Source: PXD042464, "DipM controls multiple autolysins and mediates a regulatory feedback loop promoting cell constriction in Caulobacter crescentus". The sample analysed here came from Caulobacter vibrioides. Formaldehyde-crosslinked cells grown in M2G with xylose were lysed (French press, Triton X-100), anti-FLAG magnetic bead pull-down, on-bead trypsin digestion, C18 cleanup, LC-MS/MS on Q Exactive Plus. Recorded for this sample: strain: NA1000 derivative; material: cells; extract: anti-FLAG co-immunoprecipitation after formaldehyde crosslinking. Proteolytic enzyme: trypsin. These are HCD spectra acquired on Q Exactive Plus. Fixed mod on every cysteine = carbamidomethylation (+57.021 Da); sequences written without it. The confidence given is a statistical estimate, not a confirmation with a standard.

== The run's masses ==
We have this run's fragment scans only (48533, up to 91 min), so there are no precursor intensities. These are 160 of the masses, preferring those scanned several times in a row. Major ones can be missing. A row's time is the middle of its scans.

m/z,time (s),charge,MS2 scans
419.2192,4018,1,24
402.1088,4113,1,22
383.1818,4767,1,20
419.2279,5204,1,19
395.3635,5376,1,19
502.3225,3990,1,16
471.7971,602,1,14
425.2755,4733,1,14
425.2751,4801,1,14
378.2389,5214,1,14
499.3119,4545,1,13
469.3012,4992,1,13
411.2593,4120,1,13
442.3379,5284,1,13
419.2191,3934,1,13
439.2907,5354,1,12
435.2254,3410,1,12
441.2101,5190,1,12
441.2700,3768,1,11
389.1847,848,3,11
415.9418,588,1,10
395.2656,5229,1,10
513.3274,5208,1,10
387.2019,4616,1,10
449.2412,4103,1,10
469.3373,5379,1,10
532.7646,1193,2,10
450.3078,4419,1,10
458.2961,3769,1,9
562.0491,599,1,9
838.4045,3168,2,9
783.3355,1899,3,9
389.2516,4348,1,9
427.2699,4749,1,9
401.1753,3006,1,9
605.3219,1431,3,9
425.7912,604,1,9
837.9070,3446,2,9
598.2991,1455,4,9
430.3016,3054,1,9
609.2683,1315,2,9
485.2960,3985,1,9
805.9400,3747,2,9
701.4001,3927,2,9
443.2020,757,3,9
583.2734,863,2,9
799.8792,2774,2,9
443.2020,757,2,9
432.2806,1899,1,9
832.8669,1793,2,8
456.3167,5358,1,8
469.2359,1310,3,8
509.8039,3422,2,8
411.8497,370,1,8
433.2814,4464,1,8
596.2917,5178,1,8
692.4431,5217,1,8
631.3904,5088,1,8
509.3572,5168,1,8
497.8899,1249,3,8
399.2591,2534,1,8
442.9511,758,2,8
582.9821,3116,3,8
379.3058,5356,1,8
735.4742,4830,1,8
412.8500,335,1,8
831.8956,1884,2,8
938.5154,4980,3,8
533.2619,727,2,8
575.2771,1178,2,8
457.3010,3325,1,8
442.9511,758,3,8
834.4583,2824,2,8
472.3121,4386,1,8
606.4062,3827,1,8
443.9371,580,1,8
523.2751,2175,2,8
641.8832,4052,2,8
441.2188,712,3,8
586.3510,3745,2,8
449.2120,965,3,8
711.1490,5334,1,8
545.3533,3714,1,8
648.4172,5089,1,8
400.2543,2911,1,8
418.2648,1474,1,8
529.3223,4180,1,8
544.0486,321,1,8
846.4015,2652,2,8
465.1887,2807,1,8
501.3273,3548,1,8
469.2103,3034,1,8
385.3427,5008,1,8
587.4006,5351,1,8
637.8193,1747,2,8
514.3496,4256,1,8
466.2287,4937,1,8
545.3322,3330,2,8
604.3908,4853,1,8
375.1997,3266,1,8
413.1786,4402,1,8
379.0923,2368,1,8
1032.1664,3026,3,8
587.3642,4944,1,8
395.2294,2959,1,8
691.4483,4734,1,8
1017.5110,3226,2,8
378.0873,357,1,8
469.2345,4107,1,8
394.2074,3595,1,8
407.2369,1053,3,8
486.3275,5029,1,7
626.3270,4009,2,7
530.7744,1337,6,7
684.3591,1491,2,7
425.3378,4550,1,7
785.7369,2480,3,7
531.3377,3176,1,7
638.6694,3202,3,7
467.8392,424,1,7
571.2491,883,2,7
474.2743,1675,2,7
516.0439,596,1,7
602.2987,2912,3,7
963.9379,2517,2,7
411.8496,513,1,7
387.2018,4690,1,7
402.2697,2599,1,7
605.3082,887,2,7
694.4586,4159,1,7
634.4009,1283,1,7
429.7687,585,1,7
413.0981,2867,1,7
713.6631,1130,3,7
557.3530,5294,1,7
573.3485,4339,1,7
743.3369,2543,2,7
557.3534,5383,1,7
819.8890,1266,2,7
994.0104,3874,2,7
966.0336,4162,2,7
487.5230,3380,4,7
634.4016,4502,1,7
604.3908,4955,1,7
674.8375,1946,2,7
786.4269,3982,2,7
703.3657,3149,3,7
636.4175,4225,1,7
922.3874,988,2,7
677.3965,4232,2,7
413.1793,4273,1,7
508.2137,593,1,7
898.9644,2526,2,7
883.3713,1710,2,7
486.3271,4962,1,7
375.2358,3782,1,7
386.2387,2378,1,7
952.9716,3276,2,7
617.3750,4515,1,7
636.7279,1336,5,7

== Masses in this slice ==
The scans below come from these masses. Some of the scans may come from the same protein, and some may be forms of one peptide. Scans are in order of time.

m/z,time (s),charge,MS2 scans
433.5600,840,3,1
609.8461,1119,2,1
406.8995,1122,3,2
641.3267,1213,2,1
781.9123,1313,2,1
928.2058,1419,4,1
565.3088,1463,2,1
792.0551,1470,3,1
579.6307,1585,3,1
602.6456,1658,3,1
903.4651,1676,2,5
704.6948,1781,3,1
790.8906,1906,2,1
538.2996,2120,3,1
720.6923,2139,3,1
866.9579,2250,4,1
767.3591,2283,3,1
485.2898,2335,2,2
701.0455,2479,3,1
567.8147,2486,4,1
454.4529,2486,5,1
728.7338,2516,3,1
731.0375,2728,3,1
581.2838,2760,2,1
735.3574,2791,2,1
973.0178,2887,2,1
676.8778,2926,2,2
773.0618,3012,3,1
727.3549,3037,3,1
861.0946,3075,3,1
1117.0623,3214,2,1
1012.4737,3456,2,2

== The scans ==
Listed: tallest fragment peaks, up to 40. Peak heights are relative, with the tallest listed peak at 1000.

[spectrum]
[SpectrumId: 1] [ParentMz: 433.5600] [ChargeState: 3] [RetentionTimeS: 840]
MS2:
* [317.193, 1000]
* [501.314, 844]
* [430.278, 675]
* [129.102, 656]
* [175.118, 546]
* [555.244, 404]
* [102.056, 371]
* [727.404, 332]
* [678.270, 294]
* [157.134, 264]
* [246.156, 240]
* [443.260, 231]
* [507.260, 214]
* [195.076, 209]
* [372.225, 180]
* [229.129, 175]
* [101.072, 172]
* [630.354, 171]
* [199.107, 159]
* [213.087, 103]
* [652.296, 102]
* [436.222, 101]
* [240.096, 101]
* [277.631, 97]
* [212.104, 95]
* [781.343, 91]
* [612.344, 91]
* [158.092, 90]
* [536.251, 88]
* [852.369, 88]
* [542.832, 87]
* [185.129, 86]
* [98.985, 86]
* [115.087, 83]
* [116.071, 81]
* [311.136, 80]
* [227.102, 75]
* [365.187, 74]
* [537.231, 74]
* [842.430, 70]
Peak annotations: 175.118 is y1 +R, 246.156 is y2 +A, 317.193 is y3 +A, 430.278 is y4 +L, 501.314 is y5 +A, 630.354 is y6 +E, 727.404 is y7 +P, 842.430 is y8 +D, 158.092 is y1-NH3, 229.129 is y2-NH3, 612.344 is y6-H2O, 240.096 is b2-H2O, 311.136 is b3-H2O, 555.244 is b5-NH3, 277.631 is b5-H2O^2, 652.296 is b6-NH3, 781.343 is b7-NH3, 852.369 is b8-NH3, 101.072 is a1, 157.134 is internal-AL-CO, 185.129 is internal-AL, 199.107 is internal-PE-CO, 213.087 is internal-DP, 227.102 is internal-PE, 102.056 is imm E
Peptide candidates:
#1 QEAKDPEALAAR: 99%

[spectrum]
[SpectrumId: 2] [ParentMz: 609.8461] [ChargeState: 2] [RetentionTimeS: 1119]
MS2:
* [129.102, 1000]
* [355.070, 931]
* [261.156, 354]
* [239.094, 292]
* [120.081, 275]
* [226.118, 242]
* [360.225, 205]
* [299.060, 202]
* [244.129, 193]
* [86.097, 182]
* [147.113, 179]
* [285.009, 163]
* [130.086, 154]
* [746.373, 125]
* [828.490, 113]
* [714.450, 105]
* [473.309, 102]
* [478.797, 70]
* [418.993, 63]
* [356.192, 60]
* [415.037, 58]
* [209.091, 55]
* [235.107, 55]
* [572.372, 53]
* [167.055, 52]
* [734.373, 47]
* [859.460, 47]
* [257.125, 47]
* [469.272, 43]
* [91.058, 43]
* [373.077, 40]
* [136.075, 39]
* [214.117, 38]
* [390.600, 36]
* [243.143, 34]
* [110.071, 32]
Peak annotations: 147.113 is y1 +K, 261.156 is y2 +N, 360.225 is y3 +V, 473.309 is y4 +I, 572.372 is y5 +V, 714.450 is y7 +AA, 828.490 is y8 +N, 478.797 is y9^2 +K, 746.373 is b7, 859.460 is b8 +I, 129.102 is y1-H2O, 130.086 is y1-NH3, 243.143 is y2-H2O, 244.129 is y2-NH3, 235.107 is a2, 257.125 is internal-NAA, 356.192 is internal-NAAV, 86.097 is imm L/I, 120.081 is imm F
Peptide candidates:
#1 FDKNAAVIVNK: 99%

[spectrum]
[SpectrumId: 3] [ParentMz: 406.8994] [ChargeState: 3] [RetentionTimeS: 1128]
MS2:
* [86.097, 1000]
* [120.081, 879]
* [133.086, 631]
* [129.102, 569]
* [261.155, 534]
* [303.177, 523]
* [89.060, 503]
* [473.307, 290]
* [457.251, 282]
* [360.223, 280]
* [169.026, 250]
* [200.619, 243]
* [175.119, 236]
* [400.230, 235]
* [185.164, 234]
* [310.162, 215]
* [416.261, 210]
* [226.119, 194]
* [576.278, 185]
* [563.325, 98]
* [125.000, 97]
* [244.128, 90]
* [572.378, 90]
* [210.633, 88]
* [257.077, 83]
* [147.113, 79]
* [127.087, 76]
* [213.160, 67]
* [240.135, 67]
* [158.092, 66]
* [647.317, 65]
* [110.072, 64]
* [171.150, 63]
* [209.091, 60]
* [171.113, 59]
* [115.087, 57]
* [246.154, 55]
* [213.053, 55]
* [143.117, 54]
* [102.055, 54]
Same neutral mass as scan 2, in a different charge state and at about the same time. The peaks in common include that scan's y1, y2, y3, y4 and y5.
Peak annotations: 147.113 is y1 +K, 261.155 is y2 +N, 360.223 is y3 +V, 473.307 is y4 +I, 572.378 is y5 +V, 576.278 is b5, 647.317 is b6 +A, 129.102 is y1-H2O, 244.128 is y2-NH3, 86.097 is imm L/I, 120.081 is imm F
Peptide candidates:
#1 FDKNAAVIVNK: 99%

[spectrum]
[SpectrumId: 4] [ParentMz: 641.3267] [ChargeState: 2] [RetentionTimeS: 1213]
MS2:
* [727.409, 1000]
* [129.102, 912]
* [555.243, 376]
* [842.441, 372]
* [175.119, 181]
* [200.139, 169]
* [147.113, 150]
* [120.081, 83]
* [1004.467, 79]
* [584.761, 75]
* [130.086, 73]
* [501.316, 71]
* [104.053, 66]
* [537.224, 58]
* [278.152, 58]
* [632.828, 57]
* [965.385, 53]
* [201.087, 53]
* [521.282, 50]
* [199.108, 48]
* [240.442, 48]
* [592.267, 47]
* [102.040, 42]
Compared with scan 1, this peptide measures about 17.02 Da lighter. Shared peaks include that scan's y1, y5, y7 and y8.
Peak annotations: 175.119 is y1 +R, 501.316 is y5, 727.409 is y7 +PE, 842.441 is y8 +D, 521.282 is y10^2 +AK, 555.243 is b5, 537.224 is b5-H2O, 200.139 is internal-AK, 201.087 is internal-EA
Peptide candidates:
#1 [Gln->pyro-Glu]-QEAKDPEALAAR: 90%

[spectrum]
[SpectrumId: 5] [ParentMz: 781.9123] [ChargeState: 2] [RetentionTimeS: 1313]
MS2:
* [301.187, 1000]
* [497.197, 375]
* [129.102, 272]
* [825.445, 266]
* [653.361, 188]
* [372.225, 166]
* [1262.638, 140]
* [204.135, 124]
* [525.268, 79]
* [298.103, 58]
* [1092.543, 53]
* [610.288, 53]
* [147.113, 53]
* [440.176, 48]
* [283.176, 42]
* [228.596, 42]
Peak annotations: 147.113 is y1 +K, 204.135 is y2 +G, 301.187 is y3 +P, 372.225 is y4 +A, 825.445 is y9, 440.176 is b4, 497.197 is b5 +G, 610.288 is b6 +L, 1092.543 is b11, 1262.638 is b13 +VA, 129.102 is y1-H2O, 283.176 is y3-H2O, 653.361 is y7-H2O, 525.268 is internal-PGAEVA
Peptide candidates:
#1 [Gln->pyro-Glu]-QAEQGLKPGAEVAPGK: 99%

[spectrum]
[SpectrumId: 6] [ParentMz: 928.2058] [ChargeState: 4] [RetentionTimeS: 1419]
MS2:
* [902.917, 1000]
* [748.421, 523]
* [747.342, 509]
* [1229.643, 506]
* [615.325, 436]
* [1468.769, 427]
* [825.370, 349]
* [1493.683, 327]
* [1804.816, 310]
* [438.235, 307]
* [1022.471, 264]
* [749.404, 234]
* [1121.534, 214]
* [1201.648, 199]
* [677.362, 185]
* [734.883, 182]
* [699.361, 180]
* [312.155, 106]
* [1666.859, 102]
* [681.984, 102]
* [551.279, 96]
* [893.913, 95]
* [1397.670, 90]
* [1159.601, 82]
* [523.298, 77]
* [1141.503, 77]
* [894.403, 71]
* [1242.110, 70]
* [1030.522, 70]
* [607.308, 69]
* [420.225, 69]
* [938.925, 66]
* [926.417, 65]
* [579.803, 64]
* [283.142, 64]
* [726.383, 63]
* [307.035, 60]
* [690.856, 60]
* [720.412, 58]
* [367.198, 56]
Peak annotations: 825.370 is y7, 926.417 is y8 +T, 1141.503 is y10 +SQ, 1493.683 is y14, 747.342 is y14^2, 1804.816 is y17 +P[Oxidation]PT, 902.917 is y17^2, 1022.471 is y20^2 +PAA, 681.984 is y20^3, 1121.534 is y22^2 +PT, 523.298 is b5, 748.421 is b7 +PQ, 1030.522 is b10 +PGQ, 579.803 is b11^2 +Q, 1229.643 is b12 +A, 615.325 is b12^2, 699.361 is b14^2 +PA, 1468.769 is b15 +A, 734.883 is b15^2, 1666.859 is b17 +PT, 893.913 is y17-H2O^2, 894.403 is y17-NH3^2, 690.856 is b14-NH3^2, 726.383 is b15-NH3^2, 720.412 is a7, 1201.648 is a12, 283.142 is internal-QPG, 312.155 is internal-P[Oxidation]PT, 367.198 is internal-PAPT, 438.235 is internal-PAAPT, 551.279 is internal-PTPAAP[Oxidation]
Peptide candidates:
#1 RPAPTPQPGQQAPAAPTPAAP[Oxidation]PTPPSASQTPYNHSAH: 20%
#2 RPAPTPQPGQQAPAAPTPAAPP[Oxidation]TPPSASQTPYNHSAH: 20%

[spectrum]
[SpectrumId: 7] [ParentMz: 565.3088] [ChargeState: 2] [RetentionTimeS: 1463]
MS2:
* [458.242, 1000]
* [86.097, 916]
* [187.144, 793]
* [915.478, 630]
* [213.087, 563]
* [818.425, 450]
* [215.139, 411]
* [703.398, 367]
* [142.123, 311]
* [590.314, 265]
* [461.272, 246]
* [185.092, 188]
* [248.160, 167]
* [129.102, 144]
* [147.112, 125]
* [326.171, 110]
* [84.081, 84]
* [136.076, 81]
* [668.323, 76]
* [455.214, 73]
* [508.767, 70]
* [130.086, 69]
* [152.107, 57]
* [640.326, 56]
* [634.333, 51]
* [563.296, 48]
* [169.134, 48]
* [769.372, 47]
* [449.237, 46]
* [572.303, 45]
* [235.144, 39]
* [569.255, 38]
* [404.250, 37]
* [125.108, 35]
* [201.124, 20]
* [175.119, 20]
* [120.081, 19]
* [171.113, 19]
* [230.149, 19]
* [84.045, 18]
Peak annotations: 147.112 is y1 +K, 248.160 is y2 +T, 404.250 is y4 +GV, 461.272 is y5 +G, 590.314 is y6 +E, 703.398 is y7 +I, 818.425 is y8 +D, 915.478 is y9 +P, 458.242 is y9^2, 508.767 is y10^2 +T, 215.139 is b2 +IT, 129.102 is y1-H2O, 130.086 is y1-NH3, 230.149 is y2-H2O, 572.303 is y6-H2O, 449.237 is y9-H2O^2, 187.144 is a2, 185.092 is internal-PD-CO, 201.124 is internal-VT, 213.087 is internal-PD, 326.171 is internal-PDI, 455.214 is internal-PDIE, 569.255 is internal-PDIEGG, 84.045 is imm E-H2O, 84.081 is imm K-NH3, 86.097 is imm L/I
Peptide candidates:
#1 ITPDIEGGVTK: 99%

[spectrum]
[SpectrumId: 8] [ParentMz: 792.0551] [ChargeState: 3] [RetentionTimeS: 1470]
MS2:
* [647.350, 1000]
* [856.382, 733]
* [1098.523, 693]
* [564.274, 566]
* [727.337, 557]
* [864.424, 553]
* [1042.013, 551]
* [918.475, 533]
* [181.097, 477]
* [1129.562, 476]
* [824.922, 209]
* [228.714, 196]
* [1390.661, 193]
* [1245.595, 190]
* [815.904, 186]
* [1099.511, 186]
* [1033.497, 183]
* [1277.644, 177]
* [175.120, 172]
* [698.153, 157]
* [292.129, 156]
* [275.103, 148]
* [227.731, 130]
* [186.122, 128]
Peak annotations: 175.120 is y1 +R, 564.274 is y6, 727.337 is y7 +Y, 856.382 is y8 +E, 1098.523 is y11 +GGK, 1245.595 is y12 +F, 1042.013 is y20^2, 292.129 is b2 +YQ, 1129.562 is b10, 1390.661 is b13 +FGG, 1033.497 is y20-NH3^2, 275.103 is b2-NH3, 815.904 is b15-NH3^2
Peptide candidates:
#1 YQEEGRPAVVFGGKEYGTGSSR: 90%

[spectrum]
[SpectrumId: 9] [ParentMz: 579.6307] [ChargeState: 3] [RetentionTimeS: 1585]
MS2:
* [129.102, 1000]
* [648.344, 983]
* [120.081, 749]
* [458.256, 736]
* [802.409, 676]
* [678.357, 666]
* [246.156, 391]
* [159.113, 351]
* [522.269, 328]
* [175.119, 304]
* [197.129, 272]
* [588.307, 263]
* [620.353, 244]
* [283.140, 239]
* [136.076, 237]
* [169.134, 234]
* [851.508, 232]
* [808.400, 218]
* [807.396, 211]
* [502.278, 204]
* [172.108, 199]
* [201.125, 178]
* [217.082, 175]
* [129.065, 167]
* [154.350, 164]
Peak annotations: 175.119 is y1 +R, 246.156 is y2 +A, 522.269 is y4 +FE, 678.357 is y6 +GV, 807.396 is y7 +E, 648.344 is b5, 802.409 is b7 +PG, 502.278 is b4-H2O, 620.353 is a5, 201.125 is internal-LS, 283.140 is internal-QPG, 120.081 is imm F, 136.076 is imm Y, 808.400 is y7 M+1
Peptide candidates:
#1 RYLSQPGQEGVFEAR: 99%

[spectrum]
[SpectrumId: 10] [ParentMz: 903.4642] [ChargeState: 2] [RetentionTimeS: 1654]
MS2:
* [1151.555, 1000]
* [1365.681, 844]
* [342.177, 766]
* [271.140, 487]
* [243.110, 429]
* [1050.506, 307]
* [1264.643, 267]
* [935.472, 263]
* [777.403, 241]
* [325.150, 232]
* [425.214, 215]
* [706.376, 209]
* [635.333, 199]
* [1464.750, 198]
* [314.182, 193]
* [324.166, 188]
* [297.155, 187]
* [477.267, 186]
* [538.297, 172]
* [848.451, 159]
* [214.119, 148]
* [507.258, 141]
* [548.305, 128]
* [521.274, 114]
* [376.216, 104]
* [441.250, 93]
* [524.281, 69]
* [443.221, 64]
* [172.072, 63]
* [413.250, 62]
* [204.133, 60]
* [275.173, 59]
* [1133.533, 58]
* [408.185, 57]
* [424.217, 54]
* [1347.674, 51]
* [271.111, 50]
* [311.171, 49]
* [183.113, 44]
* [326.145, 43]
Peak annotations: 204.133 is y2 +GK, 275.173 is y3 +A, 376.216 is y4 +T, 477.267 is y5 +T, 548.305 is y6 +A, 635.333 is y7 +S, 706.376 is y8 +A, 777.403 is y9 +A, 848.451 is y10 +A, 935.472 is y11 +S, 1050.506 is y12 +D, 1151.555 is y13 +T, 1264.643 is y14 +I, 1365.681 is y15 +T, 1464.750 is y16 +V, 214.119 is b2 +VN, 271.140 is b3 +G, 342.177 is b4 +A, 441.250 is b5 +V, 1133.533 is y13-H2O, 1347.674 is y15-H2O, 324.166 is b4-H2O, 325.150 is b4-NH3, 424.217 is b5-NH3, 524.281 is b6-H2O, 314.182 is a4, 413.250 is a5, 172.072 is internal-NG, 243.110 is internal-NGA
Peptide candidates:
#1 VNGAVTITDSAAASATTAGK: 99%

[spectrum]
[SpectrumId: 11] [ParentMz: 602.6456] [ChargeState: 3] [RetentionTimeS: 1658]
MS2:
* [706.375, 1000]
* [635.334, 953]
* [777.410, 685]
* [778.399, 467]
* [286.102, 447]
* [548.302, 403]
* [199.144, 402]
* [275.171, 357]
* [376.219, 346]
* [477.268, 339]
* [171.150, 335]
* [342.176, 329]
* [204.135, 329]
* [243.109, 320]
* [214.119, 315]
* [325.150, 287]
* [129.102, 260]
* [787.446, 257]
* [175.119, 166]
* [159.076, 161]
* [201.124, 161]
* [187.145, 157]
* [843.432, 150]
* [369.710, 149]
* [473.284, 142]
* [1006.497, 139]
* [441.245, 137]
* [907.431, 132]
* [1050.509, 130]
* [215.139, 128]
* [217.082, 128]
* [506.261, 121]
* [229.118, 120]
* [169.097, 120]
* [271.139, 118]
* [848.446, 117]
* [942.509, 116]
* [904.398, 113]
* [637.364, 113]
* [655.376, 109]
Same neutral mass as scan 10, in a different charge state and at about the same time. The peaks in common include scan 10's y4, y5, y6, y7, y8, y9, y10 and y12.
Peak annotations: 204.135 is y2 +GK, 275.171 is y3 +A, 376.219 is y4 +T, 477.268 is y5 +T, 548.302 is y6 +A, 635.334 is y7 +S, 706.375 is y8 +A, 777.410 is y9 +A, 848.446 is y10 +A, 1050.509 is y12 +DS, 214.119 is b2 +VN, 271.139 is b3 +G, 342.176 is b4 +A, 441.245 is b5 +V, 655.376 is b7 +TI, 129.102 is y1-H2O, 325.150 is b4-NH3, 637.364 is b7-H2O, 159.076 is internal-SA, 187.145 is internal-TI-CO, 201.124 is internal-VT, 215.139 is internal-TI, 217.082 is internal-TD, 243.109 is internal-NGA
Peptide candidates:
#1 VNGAVTITDSAAASATTAGK: 99%

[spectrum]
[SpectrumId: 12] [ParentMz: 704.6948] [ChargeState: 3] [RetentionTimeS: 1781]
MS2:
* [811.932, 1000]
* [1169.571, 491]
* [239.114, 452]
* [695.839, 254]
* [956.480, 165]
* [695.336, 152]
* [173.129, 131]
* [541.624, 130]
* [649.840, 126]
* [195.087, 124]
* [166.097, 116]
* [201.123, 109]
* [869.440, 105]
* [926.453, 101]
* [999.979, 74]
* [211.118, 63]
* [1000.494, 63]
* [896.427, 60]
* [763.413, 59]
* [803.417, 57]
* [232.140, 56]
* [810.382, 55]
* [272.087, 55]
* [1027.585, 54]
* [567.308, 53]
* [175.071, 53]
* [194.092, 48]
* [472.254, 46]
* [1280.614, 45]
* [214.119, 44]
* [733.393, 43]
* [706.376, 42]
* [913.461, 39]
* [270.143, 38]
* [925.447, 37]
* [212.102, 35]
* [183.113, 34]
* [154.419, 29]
Peak annotations: 232.140 is y2 +GR, 472.254 is y8^2, 649.840 is y11^2 +QNI, 706.376 is y12^2 +L, 763.413 is y13^2 +N, 869.440 is y15^2 +DP, 956.480 is y17^2 +SS, 999.979 is y18^2 +S, 201.123 is b2 +LS, 1169.571 is b11, 811.932 is b15^2, 926.453 is y8-NH3, 183.113 is b2-H2O, 270.143 is b3-H2O, 803.417 is b15-NH3^2, 173.129 is a2, 175.071 is internal-SS, 212.102 is internal-PN
Peptide candidates:
#1 LSSSDPNLQNIPVRTEEGR: 99%

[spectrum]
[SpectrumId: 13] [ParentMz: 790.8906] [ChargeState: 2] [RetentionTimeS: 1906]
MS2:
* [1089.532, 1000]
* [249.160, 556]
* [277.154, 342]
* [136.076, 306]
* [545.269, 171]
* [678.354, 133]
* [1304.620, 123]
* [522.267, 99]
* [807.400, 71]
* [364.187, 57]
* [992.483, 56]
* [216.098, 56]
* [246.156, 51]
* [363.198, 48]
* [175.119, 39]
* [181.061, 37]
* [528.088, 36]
Relative to scan 9, this peptide measures about 156.10 Da lighter. Recurring here: that scan's y1, y2, y4, y6 and y7.
Peak annotations: 175.119 is y1 +R, 246.156 is y2 +A, 522.267 is y4 +FE, 678.354 is y6 +GV, 807.400 is y7 +E, 992.483 is y9 +GQ, 1089.532 is y10 +P, 545.269 is y10^2, 1304.620 is y12 +SQ, 277.154 is b2 +YL, 364.187 is b3 +S, 249.160 is a2, 216.098 is internal-SQ, 136.076 is imm Y
Peptide candidates:
#1 YLSQPGQEGVFEAR: 99%

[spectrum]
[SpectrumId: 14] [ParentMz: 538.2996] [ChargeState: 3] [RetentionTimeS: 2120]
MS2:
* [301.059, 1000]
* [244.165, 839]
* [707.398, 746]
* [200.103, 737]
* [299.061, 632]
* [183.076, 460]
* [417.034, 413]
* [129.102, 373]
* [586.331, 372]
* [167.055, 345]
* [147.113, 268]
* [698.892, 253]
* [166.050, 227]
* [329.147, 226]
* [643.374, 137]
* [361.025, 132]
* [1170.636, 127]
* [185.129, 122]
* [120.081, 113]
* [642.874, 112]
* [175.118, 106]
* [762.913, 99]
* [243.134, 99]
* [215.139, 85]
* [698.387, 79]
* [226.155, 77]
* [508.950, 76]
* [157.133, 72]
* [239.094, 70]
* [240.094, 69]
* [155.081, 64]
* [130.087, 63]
Peak annotations: 147.113 is y1 +K, 244.165 is y2 +P, 586.331 is y11^2, 642.874 is y12^2 +L, 707.398 is y13^2 +E, 200.103 is b2 +AQ, 329.147 is b3 +E, 129.102 is y1-H2O, 130.087 is y1-NH3, 226.155 is y2-H2O, 698.387 is y13-H2O^2, 762.913 is y14-NH3^2, 183.076 is b2-NH3, 215.139 is internal-EL-CO, 243.134 is internal-EL, 120.081 is imm F, 643.374 is y12^2 M+1
Peptide candidates:
#1 AQELVGRPFNLGSPK: 90%

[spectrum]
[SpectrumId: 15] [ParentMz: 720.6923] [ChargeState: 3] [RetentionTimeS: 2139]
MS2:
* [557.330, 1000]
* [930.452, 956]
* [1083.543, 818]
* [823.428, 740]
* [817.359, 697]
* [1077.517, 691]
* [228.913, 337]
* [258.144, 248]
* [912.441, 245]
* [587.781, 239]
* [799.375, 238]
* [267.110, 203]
Peak annotations: 557.330 is y5, 823.428 is y7 +HE, 1083.543 is y9 +PY, 817.359 is b7, 930.452 is b8 +I, 1077.517 is b9 +F, 587.781 is b10^2 +P, 258.144 is y2-H2O, 912.441 is b8-H2O, 267.110 is internal-HE
Peptide candidates:
#1 ETSDREVIFPYHEPLAEK: 90%

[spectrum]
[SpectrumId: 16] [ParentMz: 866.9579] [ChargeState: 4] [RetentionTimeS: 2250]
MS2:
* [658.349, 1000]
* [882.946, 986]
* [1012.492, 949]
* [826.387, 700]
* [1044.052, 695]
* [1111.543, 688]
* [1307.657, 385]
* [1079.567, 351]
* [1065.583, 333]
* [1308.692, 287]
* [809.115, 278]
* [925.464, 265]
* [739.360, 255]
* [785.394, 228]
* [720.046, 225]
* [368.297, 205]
Peak annotations: 739.360 is y7, 826.387 is y8 +S, 925.464 is y9 +V, 1012.492 is y10 +S, 1111.543 is y11 +V, 1307.657 is y13 +PV, 809.115 is y24^3, 785.394 is b9, 882.946 is b19^2, 1044.052 is b22^2 +PPK, 1079.567 is b23^2 +A, 720.046 is b23^3
Peptide candidates:
#1 RVGDGSAAATPGTLDRPAAPPKAPVVSVSYMGAAAR: 90%

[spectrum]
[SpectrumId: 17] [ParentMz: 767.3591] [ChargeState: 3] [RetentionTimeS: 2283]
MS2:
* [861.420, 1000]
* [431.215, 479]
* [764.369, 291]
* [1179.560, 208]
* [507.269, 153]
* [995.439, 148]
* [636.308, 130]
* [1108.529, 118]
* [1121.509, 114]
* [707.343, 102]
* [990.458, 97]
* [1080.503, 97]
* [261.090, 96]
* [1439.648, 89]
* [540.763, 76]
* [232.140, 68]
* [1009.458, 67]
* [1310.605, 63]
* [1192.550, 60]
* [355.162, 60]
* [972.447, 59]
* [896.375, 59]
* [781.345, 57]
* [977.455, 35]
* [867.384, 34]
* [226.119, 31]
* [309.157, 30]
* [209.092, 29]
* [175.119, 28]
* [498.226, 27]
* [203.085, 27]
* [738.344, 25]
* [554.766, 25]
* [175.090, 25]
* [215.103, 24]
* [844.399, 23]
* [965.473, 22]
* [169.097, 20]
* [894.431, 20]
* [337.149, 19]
Peak annotations: 175.119 is y1 +R, 232.140 is y2 +G, 507.269 is y4 +FQ, 636.308 is y5 +E, 707.343 is y6 +A, 764.369 is y7 +G, 861.420 is y8 +P, 431.215 is y8^2, 990.458 is y9 +E, 1121.509 is y10 +M, 1192.550 is y11 +A, 215.103 is b2 +VD, 738.344 is b7, 867.384 is b8 +E, 995.439 is b9 +Q, 498.226 is b9^2, 1108.529 is b10 +L, 554.766 is b10^2, 1179.560 is b11 +A, 1310.605 is b12 +M, 1439.648 is b13 +E, 844.399 is y8-NH3, 972.447 is y9-H2O, 175.090 is internal-AM-CO, 203.085 is internal-AM, 226.119 is internal-PGA, 261.090 is internal-ME, 355.162 is internal-EPGA
Peptide candidates:
#1 VDGDITHEQLAMEPGAEFQGR: 99%

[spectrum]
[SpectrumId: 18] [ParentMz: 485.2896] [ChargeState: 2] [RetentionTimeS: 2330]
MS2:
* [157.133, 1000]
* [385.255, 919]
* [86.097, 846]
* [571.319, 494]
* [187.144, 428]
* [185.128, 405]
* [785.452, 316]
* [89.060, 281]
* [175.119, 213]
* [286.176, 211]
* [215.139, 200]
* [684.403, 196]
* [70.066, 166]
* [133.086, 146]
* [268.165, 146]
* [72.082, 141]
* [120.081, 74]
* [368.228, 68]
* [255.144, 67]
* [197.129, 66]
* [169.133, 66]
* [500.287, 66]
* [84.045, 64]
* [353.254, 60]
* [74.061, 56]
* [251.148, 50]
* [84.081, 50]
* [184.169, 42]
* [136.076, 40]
Peak annotations: 175.119 is y1 +R, 385.255 is y3 +PI, 500.287 is y4 +D, 571.319 is y5 +A, 684.403 is y6 +L, 785.452 is y7 +T, 185.128 is b2 +AL, 286.176 is b3 +T, 368.228 is y3-NH3, 268.165 is b3-H2O, 157.133 is a2, 187.144 is internal-LT-CO, 197.129 is internal-LT-H2O, 215.139 is internal-LT, 70.066 is imm P, 74.061 is imm T, 86.097 is imm L/I
Peptide candidates:
#1 ALTLADPIR: 99%

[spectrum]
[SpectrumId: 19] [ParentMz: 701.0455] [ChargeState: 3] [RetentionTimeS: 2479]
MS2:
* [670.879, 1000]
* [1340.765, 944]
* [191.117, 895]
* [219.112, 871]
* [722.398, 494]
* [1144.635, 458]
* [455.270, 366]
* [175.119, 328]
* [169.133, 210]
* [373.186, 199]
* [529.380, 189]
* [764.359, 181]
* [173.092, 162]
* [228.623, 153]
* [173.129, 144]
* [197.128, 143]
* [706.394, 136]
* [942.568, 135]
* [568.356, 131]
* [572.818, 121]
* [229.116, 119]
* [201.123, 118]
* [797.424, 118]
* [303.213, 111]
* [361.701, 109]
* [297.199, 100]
Peak annotations: 175.119 is y1 +R, 303.213 is y2 +K, 529.380 is y4 +IL, 942.568 is y8, 1144.635 is y10 +SD, 572.818 is y10^2, 1340.765 is y12 +PV, 670.879 is y12^2, 706.394 is y13^2 +A, 219.112 is b2 +AF, 797.424 is y15-H2O^2, 373.186 is b4-H2O, 191.117 is a2, 169.133 is internal-PV-CO, 173.092 is internal-AT, 173.129 is internal-TV-CO, 197.128 is internal-PV, 201.123 is internal-TV, 229.116 is internal-VE
Peptide candidates:
#1 AFATVEAAPVSDDQAVILKR: 90%

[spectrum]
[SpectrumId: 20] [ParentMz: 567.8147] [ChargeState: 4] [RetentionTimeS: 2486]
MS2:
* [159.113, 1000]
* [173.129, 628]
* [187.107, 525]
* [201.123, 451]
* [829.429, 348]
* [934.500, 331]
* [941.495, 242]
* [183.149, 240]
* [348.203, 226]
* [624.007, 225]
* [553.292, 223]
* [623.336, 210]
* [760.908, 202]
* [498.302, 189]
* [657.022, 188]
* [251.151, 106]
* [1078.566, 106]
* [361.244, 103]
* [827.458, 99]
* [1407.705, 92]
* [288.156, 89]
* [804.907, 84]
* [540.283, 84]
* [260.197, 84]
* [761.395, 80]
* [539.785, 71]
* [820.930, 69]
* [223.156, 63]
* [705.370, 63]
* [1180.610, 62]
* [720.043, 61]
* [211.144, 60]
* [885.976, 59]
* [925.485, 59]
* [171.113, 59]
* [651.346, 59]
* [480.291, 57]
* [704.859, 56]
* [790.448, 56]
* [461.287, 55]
Peak annotations: 260.197 is y2 +LK, 361.244 is y3 +T, 827.458 is y7, 941.495 is y8 +N, 1078.566 is y9 +H, 539.785 is y9^2, 1407.705 is y12 +DLT, 760.908 is y13^2 +I, 829.429 is y14^2 +H, 553.292 is y14^3, 934.500 is y16^2 +PL, 623.336 is y16^3, 657.022 is y17^3 +T, 201.123 is b2 +IS, 498.302 is b5 +VTP, 885.976 is b16^2, 480.291 is y4-H2O, 820.930 is y14-NH3^2, 925.485 is y16-H2O^2, 173.129 is a2, 159.113 is internal-SV-CO, 183.149 is internal-PL-CO, 187.107 is internal-SV, 211.144 is internal-PL, 223.156 is internal-LH-CO, 251.151 is internal-LH, 288.156 is internal-SVT, 348.203 is internal-PLH, 461.287 is internal-PLHI, 540.283 is y9^2 M+1
Peptide candidates:
#1 ISVTPLHIDLTHNETVHTLK: 99%

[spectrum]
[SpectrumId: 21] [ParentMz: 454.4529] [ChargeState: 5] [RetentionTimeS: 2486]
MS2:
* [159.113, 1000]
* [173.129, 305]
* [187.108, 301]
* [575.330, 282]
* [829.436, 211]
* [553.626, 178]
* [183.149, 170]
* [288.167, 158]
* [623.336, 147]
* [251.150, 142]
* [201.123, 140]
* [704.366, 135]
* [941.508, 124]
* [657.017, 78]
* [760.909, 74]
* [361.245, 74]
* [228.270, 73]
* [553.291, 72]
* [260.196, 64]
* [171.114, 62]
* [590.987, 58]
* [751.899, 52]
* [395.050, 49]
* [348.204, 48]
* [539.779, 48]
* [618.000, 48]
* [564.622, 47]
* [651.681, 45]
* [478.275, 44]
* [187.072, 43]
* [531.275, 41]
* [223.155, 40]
The same neutral mass as scan 20, at another charge and at about the same time. The peaks in common include that scan's y3, y8, y9^2, y13^2, y14^2, y14^3, y16^3 and y17^3.
Peak annotations: 260.196 is y2 +LK, 361.245 is y3 +T, 941.508 is y8, 539.779 is y9^2 +H, 704.366 is y12^2 +DLT, 760.909 is y13^2 +I, 829.436 is y14^2 +H, 553.291 is y14^3, 623.336 is y16^3 +PL, 657.017 is y17^3 +T, 201.123 is b2 +IS, 590.987 is b16^3, 531.275 is y9-NH3^2, 751.899 is y13-H2O^2, 173.129 is a2, 348.204 is internal-PLH
Peptide candidates:
#1 ISVTPLHIDLTHNETVHTLK: 99%

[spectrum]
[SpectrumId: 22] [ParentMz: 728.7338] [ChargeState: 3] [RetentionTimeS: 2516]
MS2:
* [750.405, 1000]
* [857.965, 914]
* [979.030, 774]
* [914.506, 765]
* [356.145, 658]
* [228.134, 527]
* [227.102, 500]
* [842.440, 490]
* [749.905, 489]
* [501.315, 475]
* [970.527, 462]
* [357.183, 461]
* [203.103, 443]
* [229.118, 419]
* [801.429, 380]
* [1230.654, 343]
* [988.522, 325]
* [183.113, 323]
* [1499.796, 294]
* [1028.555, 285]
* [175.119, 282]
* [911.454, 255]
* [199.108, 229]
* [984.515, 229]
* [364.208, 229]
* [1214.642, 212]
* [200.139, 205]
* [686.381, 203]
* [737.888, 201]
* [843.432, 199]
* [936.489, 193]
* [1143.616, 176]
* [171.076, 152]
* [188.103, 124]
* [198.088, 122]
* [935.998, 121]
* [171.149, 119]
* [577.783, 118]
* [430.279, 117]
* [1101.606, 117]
Against scan 1, this peptide measures about 885.52 Da heavier. Shared peaks include scan 1's y1, y4, y5 and y8.
Peak annotations: 175.119 is y1 +R, 430.279 is y4 +LAA, 501.315 is y5 +A, 364.208 is y7^2 +PE, 842.440 is y8 +D, 970.527 is y9 +K, 801.429 is y14^2, 857.965 is y15^2 +I, 914.506 is y16^2 +I, 979.030 is y17^2 +E, 1028.555 is y18^2 +V, 228.134 is b3 +GAV, 1143.616 is b10, 1214.642 is b11 +A, 200.139 is a3, 199.108 is internal-PE-CO, 227.102 is internal-PE, 229.118 is internal-VE
Peptide candidates:
#1 GAVEIIFRQEAKDPEALAAR: 99%

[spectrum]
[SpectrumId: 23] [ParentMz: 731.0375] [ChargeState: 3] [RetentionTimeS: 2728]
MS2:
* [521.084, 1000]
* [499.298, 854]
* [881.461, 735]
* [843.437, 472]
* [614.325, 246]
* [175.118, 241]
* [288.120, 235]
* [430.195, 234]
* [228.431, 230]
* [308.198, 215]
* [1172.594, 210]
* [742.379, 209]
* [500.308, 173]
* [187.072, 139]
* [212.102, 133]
Peak annotations: 175.118 is y1 +R, 499.298 is y5, 614.325 is y6 +D, 742.379 is y7 +Q, 843.437 is y8 +T, 1172.594 is y11 +SEL, 881.461 is y17^2, 288.120 is b3 +TDA, 430.195 is b5 +AA, 187.072 is internal-DA, 212.102 is internal-PN, 308.198 is internal-PPL
Peptide candidates:
#1 TDAAAPPLPNASELTQDGPAVR: 90%

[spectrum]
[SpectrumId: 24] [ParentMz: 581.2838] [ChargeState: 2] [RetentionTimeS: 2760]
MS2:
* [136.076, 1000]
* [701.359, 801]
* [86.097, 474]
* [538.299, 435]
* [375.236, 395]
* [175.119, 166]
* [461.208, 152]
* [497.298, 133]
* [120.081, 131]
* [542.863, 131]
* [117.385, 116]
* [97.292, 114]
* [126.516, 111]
Peak annotations: 175.119 is y1 +R, 375.236 is y3 +SL, 538.299 is y4 +Y, 701.359 is y5 +Y, 461.208 is b4, 86.097 is imm L/I, 136.076 is imm Y
Peptide candidates:
#1 [Gln->pyro-Glu]-QSYVYYSLR: 99%

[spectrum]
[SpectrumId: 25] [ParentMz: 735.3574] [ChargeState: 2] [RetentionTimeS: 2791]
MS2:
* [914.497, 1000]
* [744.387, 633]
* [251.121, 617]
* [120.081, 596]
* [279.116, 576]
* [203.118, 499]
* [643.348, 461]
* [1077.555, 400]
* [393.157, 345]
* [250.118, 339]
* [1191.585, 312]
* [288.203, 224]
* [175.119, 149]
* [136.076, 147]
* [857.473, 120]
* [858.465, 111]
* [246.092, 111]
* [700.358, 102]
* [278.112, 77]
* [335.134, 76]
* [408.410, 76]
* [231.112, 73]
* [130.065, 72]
Peak annotations: 175.119 is y1 +R, 288.203 is y2 +L, 643.348 is y5 +PEE, 744.387 is y6 +T, 857.473 is y7 +I, 914.497 is y8 +G, 1077.555 is y9 +Y, 1191.585 is y10 +N, 279.116 is b2 +FM, 393.157 is b3 +N, 251.121 is a2, 246.092 is internal-MN, 250.118 is internal-NY-CO, 278.112 is internal-NY, 335.134 is internal-NYG, 120.081 is imm F, 136.076 is imm Y
Peptide candidates:
#1 FMNYGITPEELR: 99%

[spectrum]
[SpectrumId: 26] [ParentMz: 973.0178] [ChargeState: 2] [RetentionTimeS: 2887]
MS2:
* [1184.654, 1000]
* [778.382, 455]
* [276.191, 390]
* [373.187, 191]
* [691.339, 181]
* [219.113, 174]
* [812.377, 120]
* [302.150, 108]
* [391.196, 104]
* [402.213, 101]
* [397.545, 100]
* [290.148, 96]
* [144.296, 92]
Peak annotations: 1184.654 is y11, 219.113 is b2 +AF, 290.148 is b3 +A, 391.196 is b4 +T, 373.187 is b4-H2O
Peptide candidates:
#1 AFATVEAAPVSDDQAVILK: 60%

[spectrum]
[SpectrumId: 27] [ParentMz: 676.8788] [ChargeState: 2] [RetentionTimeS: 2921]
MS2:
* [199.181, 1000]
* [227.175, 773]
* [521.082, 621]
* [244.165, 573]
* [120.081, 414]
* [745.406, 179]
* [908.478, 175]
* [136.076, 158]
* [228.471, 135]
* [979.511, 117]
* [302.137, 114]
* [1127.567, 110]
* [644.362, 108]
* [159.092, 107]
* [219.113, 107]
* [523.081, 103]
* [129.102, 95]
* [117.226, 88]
Peak annotations: 244.165 is y2 +PK, 644.362 is y6, 745.406 is y7 +T, 908.478 is y8 +Y, 979.511 is y9 +A, 227.175 is b2 +LL, 129.102 is y1-H2O, 199.181 is a2, 219.113 is internal-FA, 302.137 is internal-TEA, 120.081 is imm F, 136.076 is imm Y
Peptide candidates:
#1 LLFAYTEATVPK: 99%

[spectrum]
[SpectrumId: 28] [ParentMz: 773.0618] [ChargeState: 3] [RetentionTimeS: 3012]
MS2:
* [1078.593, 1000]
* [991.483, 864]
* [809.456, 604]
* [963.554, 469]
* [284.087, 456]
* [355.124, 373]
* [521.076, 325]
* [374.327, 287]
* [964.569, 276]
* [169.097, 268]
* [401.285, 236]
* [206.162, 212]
Peak annotations: 991.483 is y7, 809.456 is b8, 1078.593 is b11 +PAT, 169.097 is internal-PA
Peptide candidates:
#1 KQDGIPAVPATM[Oxidation]TPWQEIYR: 60%

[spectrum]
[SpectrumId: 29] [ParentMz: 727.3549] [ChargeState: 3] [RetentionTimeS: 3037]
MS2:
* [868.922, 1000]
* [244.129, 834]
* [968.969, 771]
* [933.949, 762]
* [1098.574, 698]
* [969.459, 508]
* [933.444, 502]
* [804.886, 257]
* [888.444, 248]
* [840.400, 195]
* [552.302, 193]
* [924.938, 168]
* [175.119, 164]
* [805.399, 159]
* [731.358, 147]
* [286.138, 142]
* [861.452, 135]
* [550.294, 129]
Peak annotations: 175.119 is y1 +R, 552.302 is y9^2, 731.358 is y12^2 +END, 804.886 is y13^2 +F, 868.922 is y15^2 +GA, 933.444 is y16^2 +E, 968.969 is y17^2 +A, 244.129 is b3 +SGV, 924.938 is y16-NH3^2, 933.949 is y16^2 M+1
Peptide candidates:
#1 SGVAEGAFENDLEAMTQVRR: 90%

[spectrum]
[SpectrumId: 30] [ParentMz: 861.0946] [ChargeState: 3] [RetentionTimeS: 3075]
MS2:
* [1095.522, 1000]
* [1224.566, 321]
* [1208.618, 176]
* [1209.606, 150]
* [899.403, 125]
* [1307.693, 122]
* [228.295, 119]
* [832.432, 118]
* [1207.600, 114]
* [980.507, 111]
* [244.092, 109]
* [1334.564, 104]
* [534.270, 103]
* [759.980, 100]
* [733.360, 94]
Peak annotations: 899.403 is y8, 1095.522 is y10 +PV, 1224.566 is y11 +E
Peptide candidates:
#1 ASSPAGKFLIDNGVEPVDFNGYGAR: 60%

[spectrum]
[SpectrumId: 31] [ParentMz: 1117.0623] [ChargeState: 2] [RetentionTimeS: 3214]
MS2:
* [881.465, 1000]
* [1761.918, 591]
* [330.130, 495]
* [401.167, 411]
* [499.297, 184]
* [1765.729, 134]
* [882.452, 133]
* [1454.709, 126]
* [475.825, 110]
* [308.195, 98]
Peak annotations: 499.297 is y5, 1454.709 is y14, 1761.918 is y17 +PPL, 881.465 is y17^2, 330.130 is b3 +[Acetyl]-TDA, 401.167 is b4 +A, 308.195 is internal-PPL
Peptide candidates:
#1 [Acetyl]-TDAAAPPLPNASELTQDGPAVR: 60%

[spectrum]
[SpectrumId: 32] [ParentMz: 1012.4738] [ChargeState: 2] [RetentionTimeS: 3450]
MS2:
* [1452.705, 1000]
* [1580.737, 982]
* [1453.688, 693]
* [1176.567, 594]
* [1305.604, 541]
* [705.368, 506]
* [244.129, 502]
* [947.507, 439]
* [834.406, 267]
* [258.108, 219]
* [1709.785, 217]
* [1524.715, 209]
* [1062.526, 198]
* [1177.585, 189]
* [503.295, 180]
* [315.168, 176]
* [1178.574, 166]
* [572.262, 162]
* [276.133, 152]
Peak annotations: 503.295 is y4, 705.368 is y6 +AM, 834.406 is y7 +E, 947.507 is y8 +L, 1062.526 is y9 +D, 1176.567 is y10 +N, 1305.604 is y11 +E, 1452.705 is y12 +F, 1580.737 is y14 +GA, 1709.785 is y15 +E, 244.129 is b3 +SGV, 315.168 is b4 +A, 572.262 is b7 +EGA, 258.108 is internal-AEG, 276.133 is internal-GAF
Peptide candidates:
#1 SGVAEGAFENDLEAMTQVR: 99%

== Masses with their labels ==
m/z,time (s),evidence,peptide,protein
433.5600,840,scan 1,QEAKDPEALAAR,Propionyl-CoA carboxylase beta chain (A0A0H3CB02)
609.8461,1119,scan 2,FDKNAAVIVNK,rplN
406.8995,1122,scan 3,FDKNAAVIVNK,rplN
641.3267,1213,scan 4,[Gln->pyro-Glu]-QEAKDPEALAAR,Propionyl-CoA carboxylase beta chain (A0A0H3CB02)
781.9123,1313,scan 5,[Gln->pyro-Glu]-QAEQGLKPGAEVAPGK,Uncharacterized protein (A0A0H3IWJ9)
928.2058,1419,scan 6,RPAPTPQPGQQAPAAPTPAAP[Oxidation]PTPPSASQTPYNHSAH (only a guess),"bacB, if the peptide is right"
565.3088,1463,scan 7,ITPDIEGGVTK,acnA
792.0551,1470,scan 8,YQEEGRPAVVFGGKEYGTGSSR,acnA
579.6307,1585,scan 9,RYLSQPGQEGVFEAR,xylD
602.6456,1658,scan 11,VNGAVTITDSAAASATTAGK,rsaA
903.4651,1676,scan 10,VNGAVTITDSAAASATTAGK,rsaA
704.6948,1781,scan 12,LSSSDPNLQNIPVRTEEGR,polA
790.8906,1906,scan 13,YLSQPGQEGVFEAR,xylD
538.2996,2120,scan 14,AQELVGRPFNLGSPK,polA
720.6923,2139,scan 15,ETSDREVIFPYHEPLAEK,xylD
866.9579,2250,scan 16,RVGDGSAAATPGTLDRPAAPPKAPVVSVSYMGAAAR,polA
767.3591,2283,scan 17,VDGDITHEQLAMEPGAEFQGR,bacB
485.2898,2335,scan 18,ALTLADPIR,surE
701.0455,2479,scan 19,AFATVEAAPVSDDQAVILKR,fixJ
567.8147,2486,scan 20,ISVTPLHIDLTHNETVHTLK,surE
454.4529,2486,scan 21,ISVTPLHIDLTHNETVHTLK,surE
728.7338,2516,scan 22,GAVEIIFRQEAKDPEALAAR,Propionyl-CoA carboxylase beta chain (A0A0H3CB02)
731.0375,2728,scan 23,TDAAAPPLPNASELTQDGPAVR,polA
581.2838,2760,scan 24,[Gln->pyro-Glu]-QSYVYYSLR,acnA
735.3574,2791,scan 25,FMNYGITPEELR,xylD
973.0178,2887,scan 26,AFATVEAAPVSDDQAVILK (uncertain),"fixJ, if the peptide is right"
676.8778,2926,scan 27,LLFAYTEATVPK,Propionyl-CoA carboxylase beta chain (A0A0H3CB02)
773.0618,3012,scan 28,KQDGIPAVPATM[Oxidation]TPWQEIYR (uncertain),"xylD, if the peptide is right"
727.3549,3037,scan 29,SGVAEGAFENDLEAMTQVRR,Propionyl-CoA carboxylase beta chain (A0A0H3CB02)
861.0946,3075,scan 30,ASSPAGKFLIDNGVEPVDFNGYGAR (uncertain),"acnA, if the peptide is right"
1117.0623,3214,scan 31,[Acetyl]-TDAAAPPLPNASELTQDGPAVR (uncertain),"polA, if the peptide is right"
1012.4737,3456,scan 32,SGVAEGAFENDLEAMTQVR,Propionyl-CoA carboxylase beta chain (A0A0H3CB02)

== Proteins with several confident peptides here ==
- Scans 1, 4, 22, 27, 29 and 32: 5 peptides of Propionyl-CoA carboxylase beta chain (CCNA_02054, A0A0H3CB02). These scans cover residues 221-240, 382-393 and 434-453 of its 510 residues.
- Scans 7, 8 and 24: 3 peptides of Aconitate hydratase (acnA, A0A0H3CE29). These scans cover residues 18-26, 732-742 and 759-780 of its 895 residues. Scan 30 may belong here too.
- Scans 9, 13, 15 and 25: 4 peptides of D-xylonate dehydratase (xylD, Q9A9Z2). These scans cover residues 35-46, 366-383 and 411-425 of its 595 residues. Scan 28 may belong here too.
- Scans 12, 14, 16 and 23: 4 peptides of DNA polymerase I (polA, A0A0H3CCK5). These scans cover residues 2-23, 303-338, 601-615 and 700-718 of its 963 residues. Scan 31 may belong here too.
- Scans 18, 20 and 21: 2 peptides of 5'-nucleotidase SurE (surE, B8GX52). These scans cover residues 45-53 and 231-250 of its 263 residues.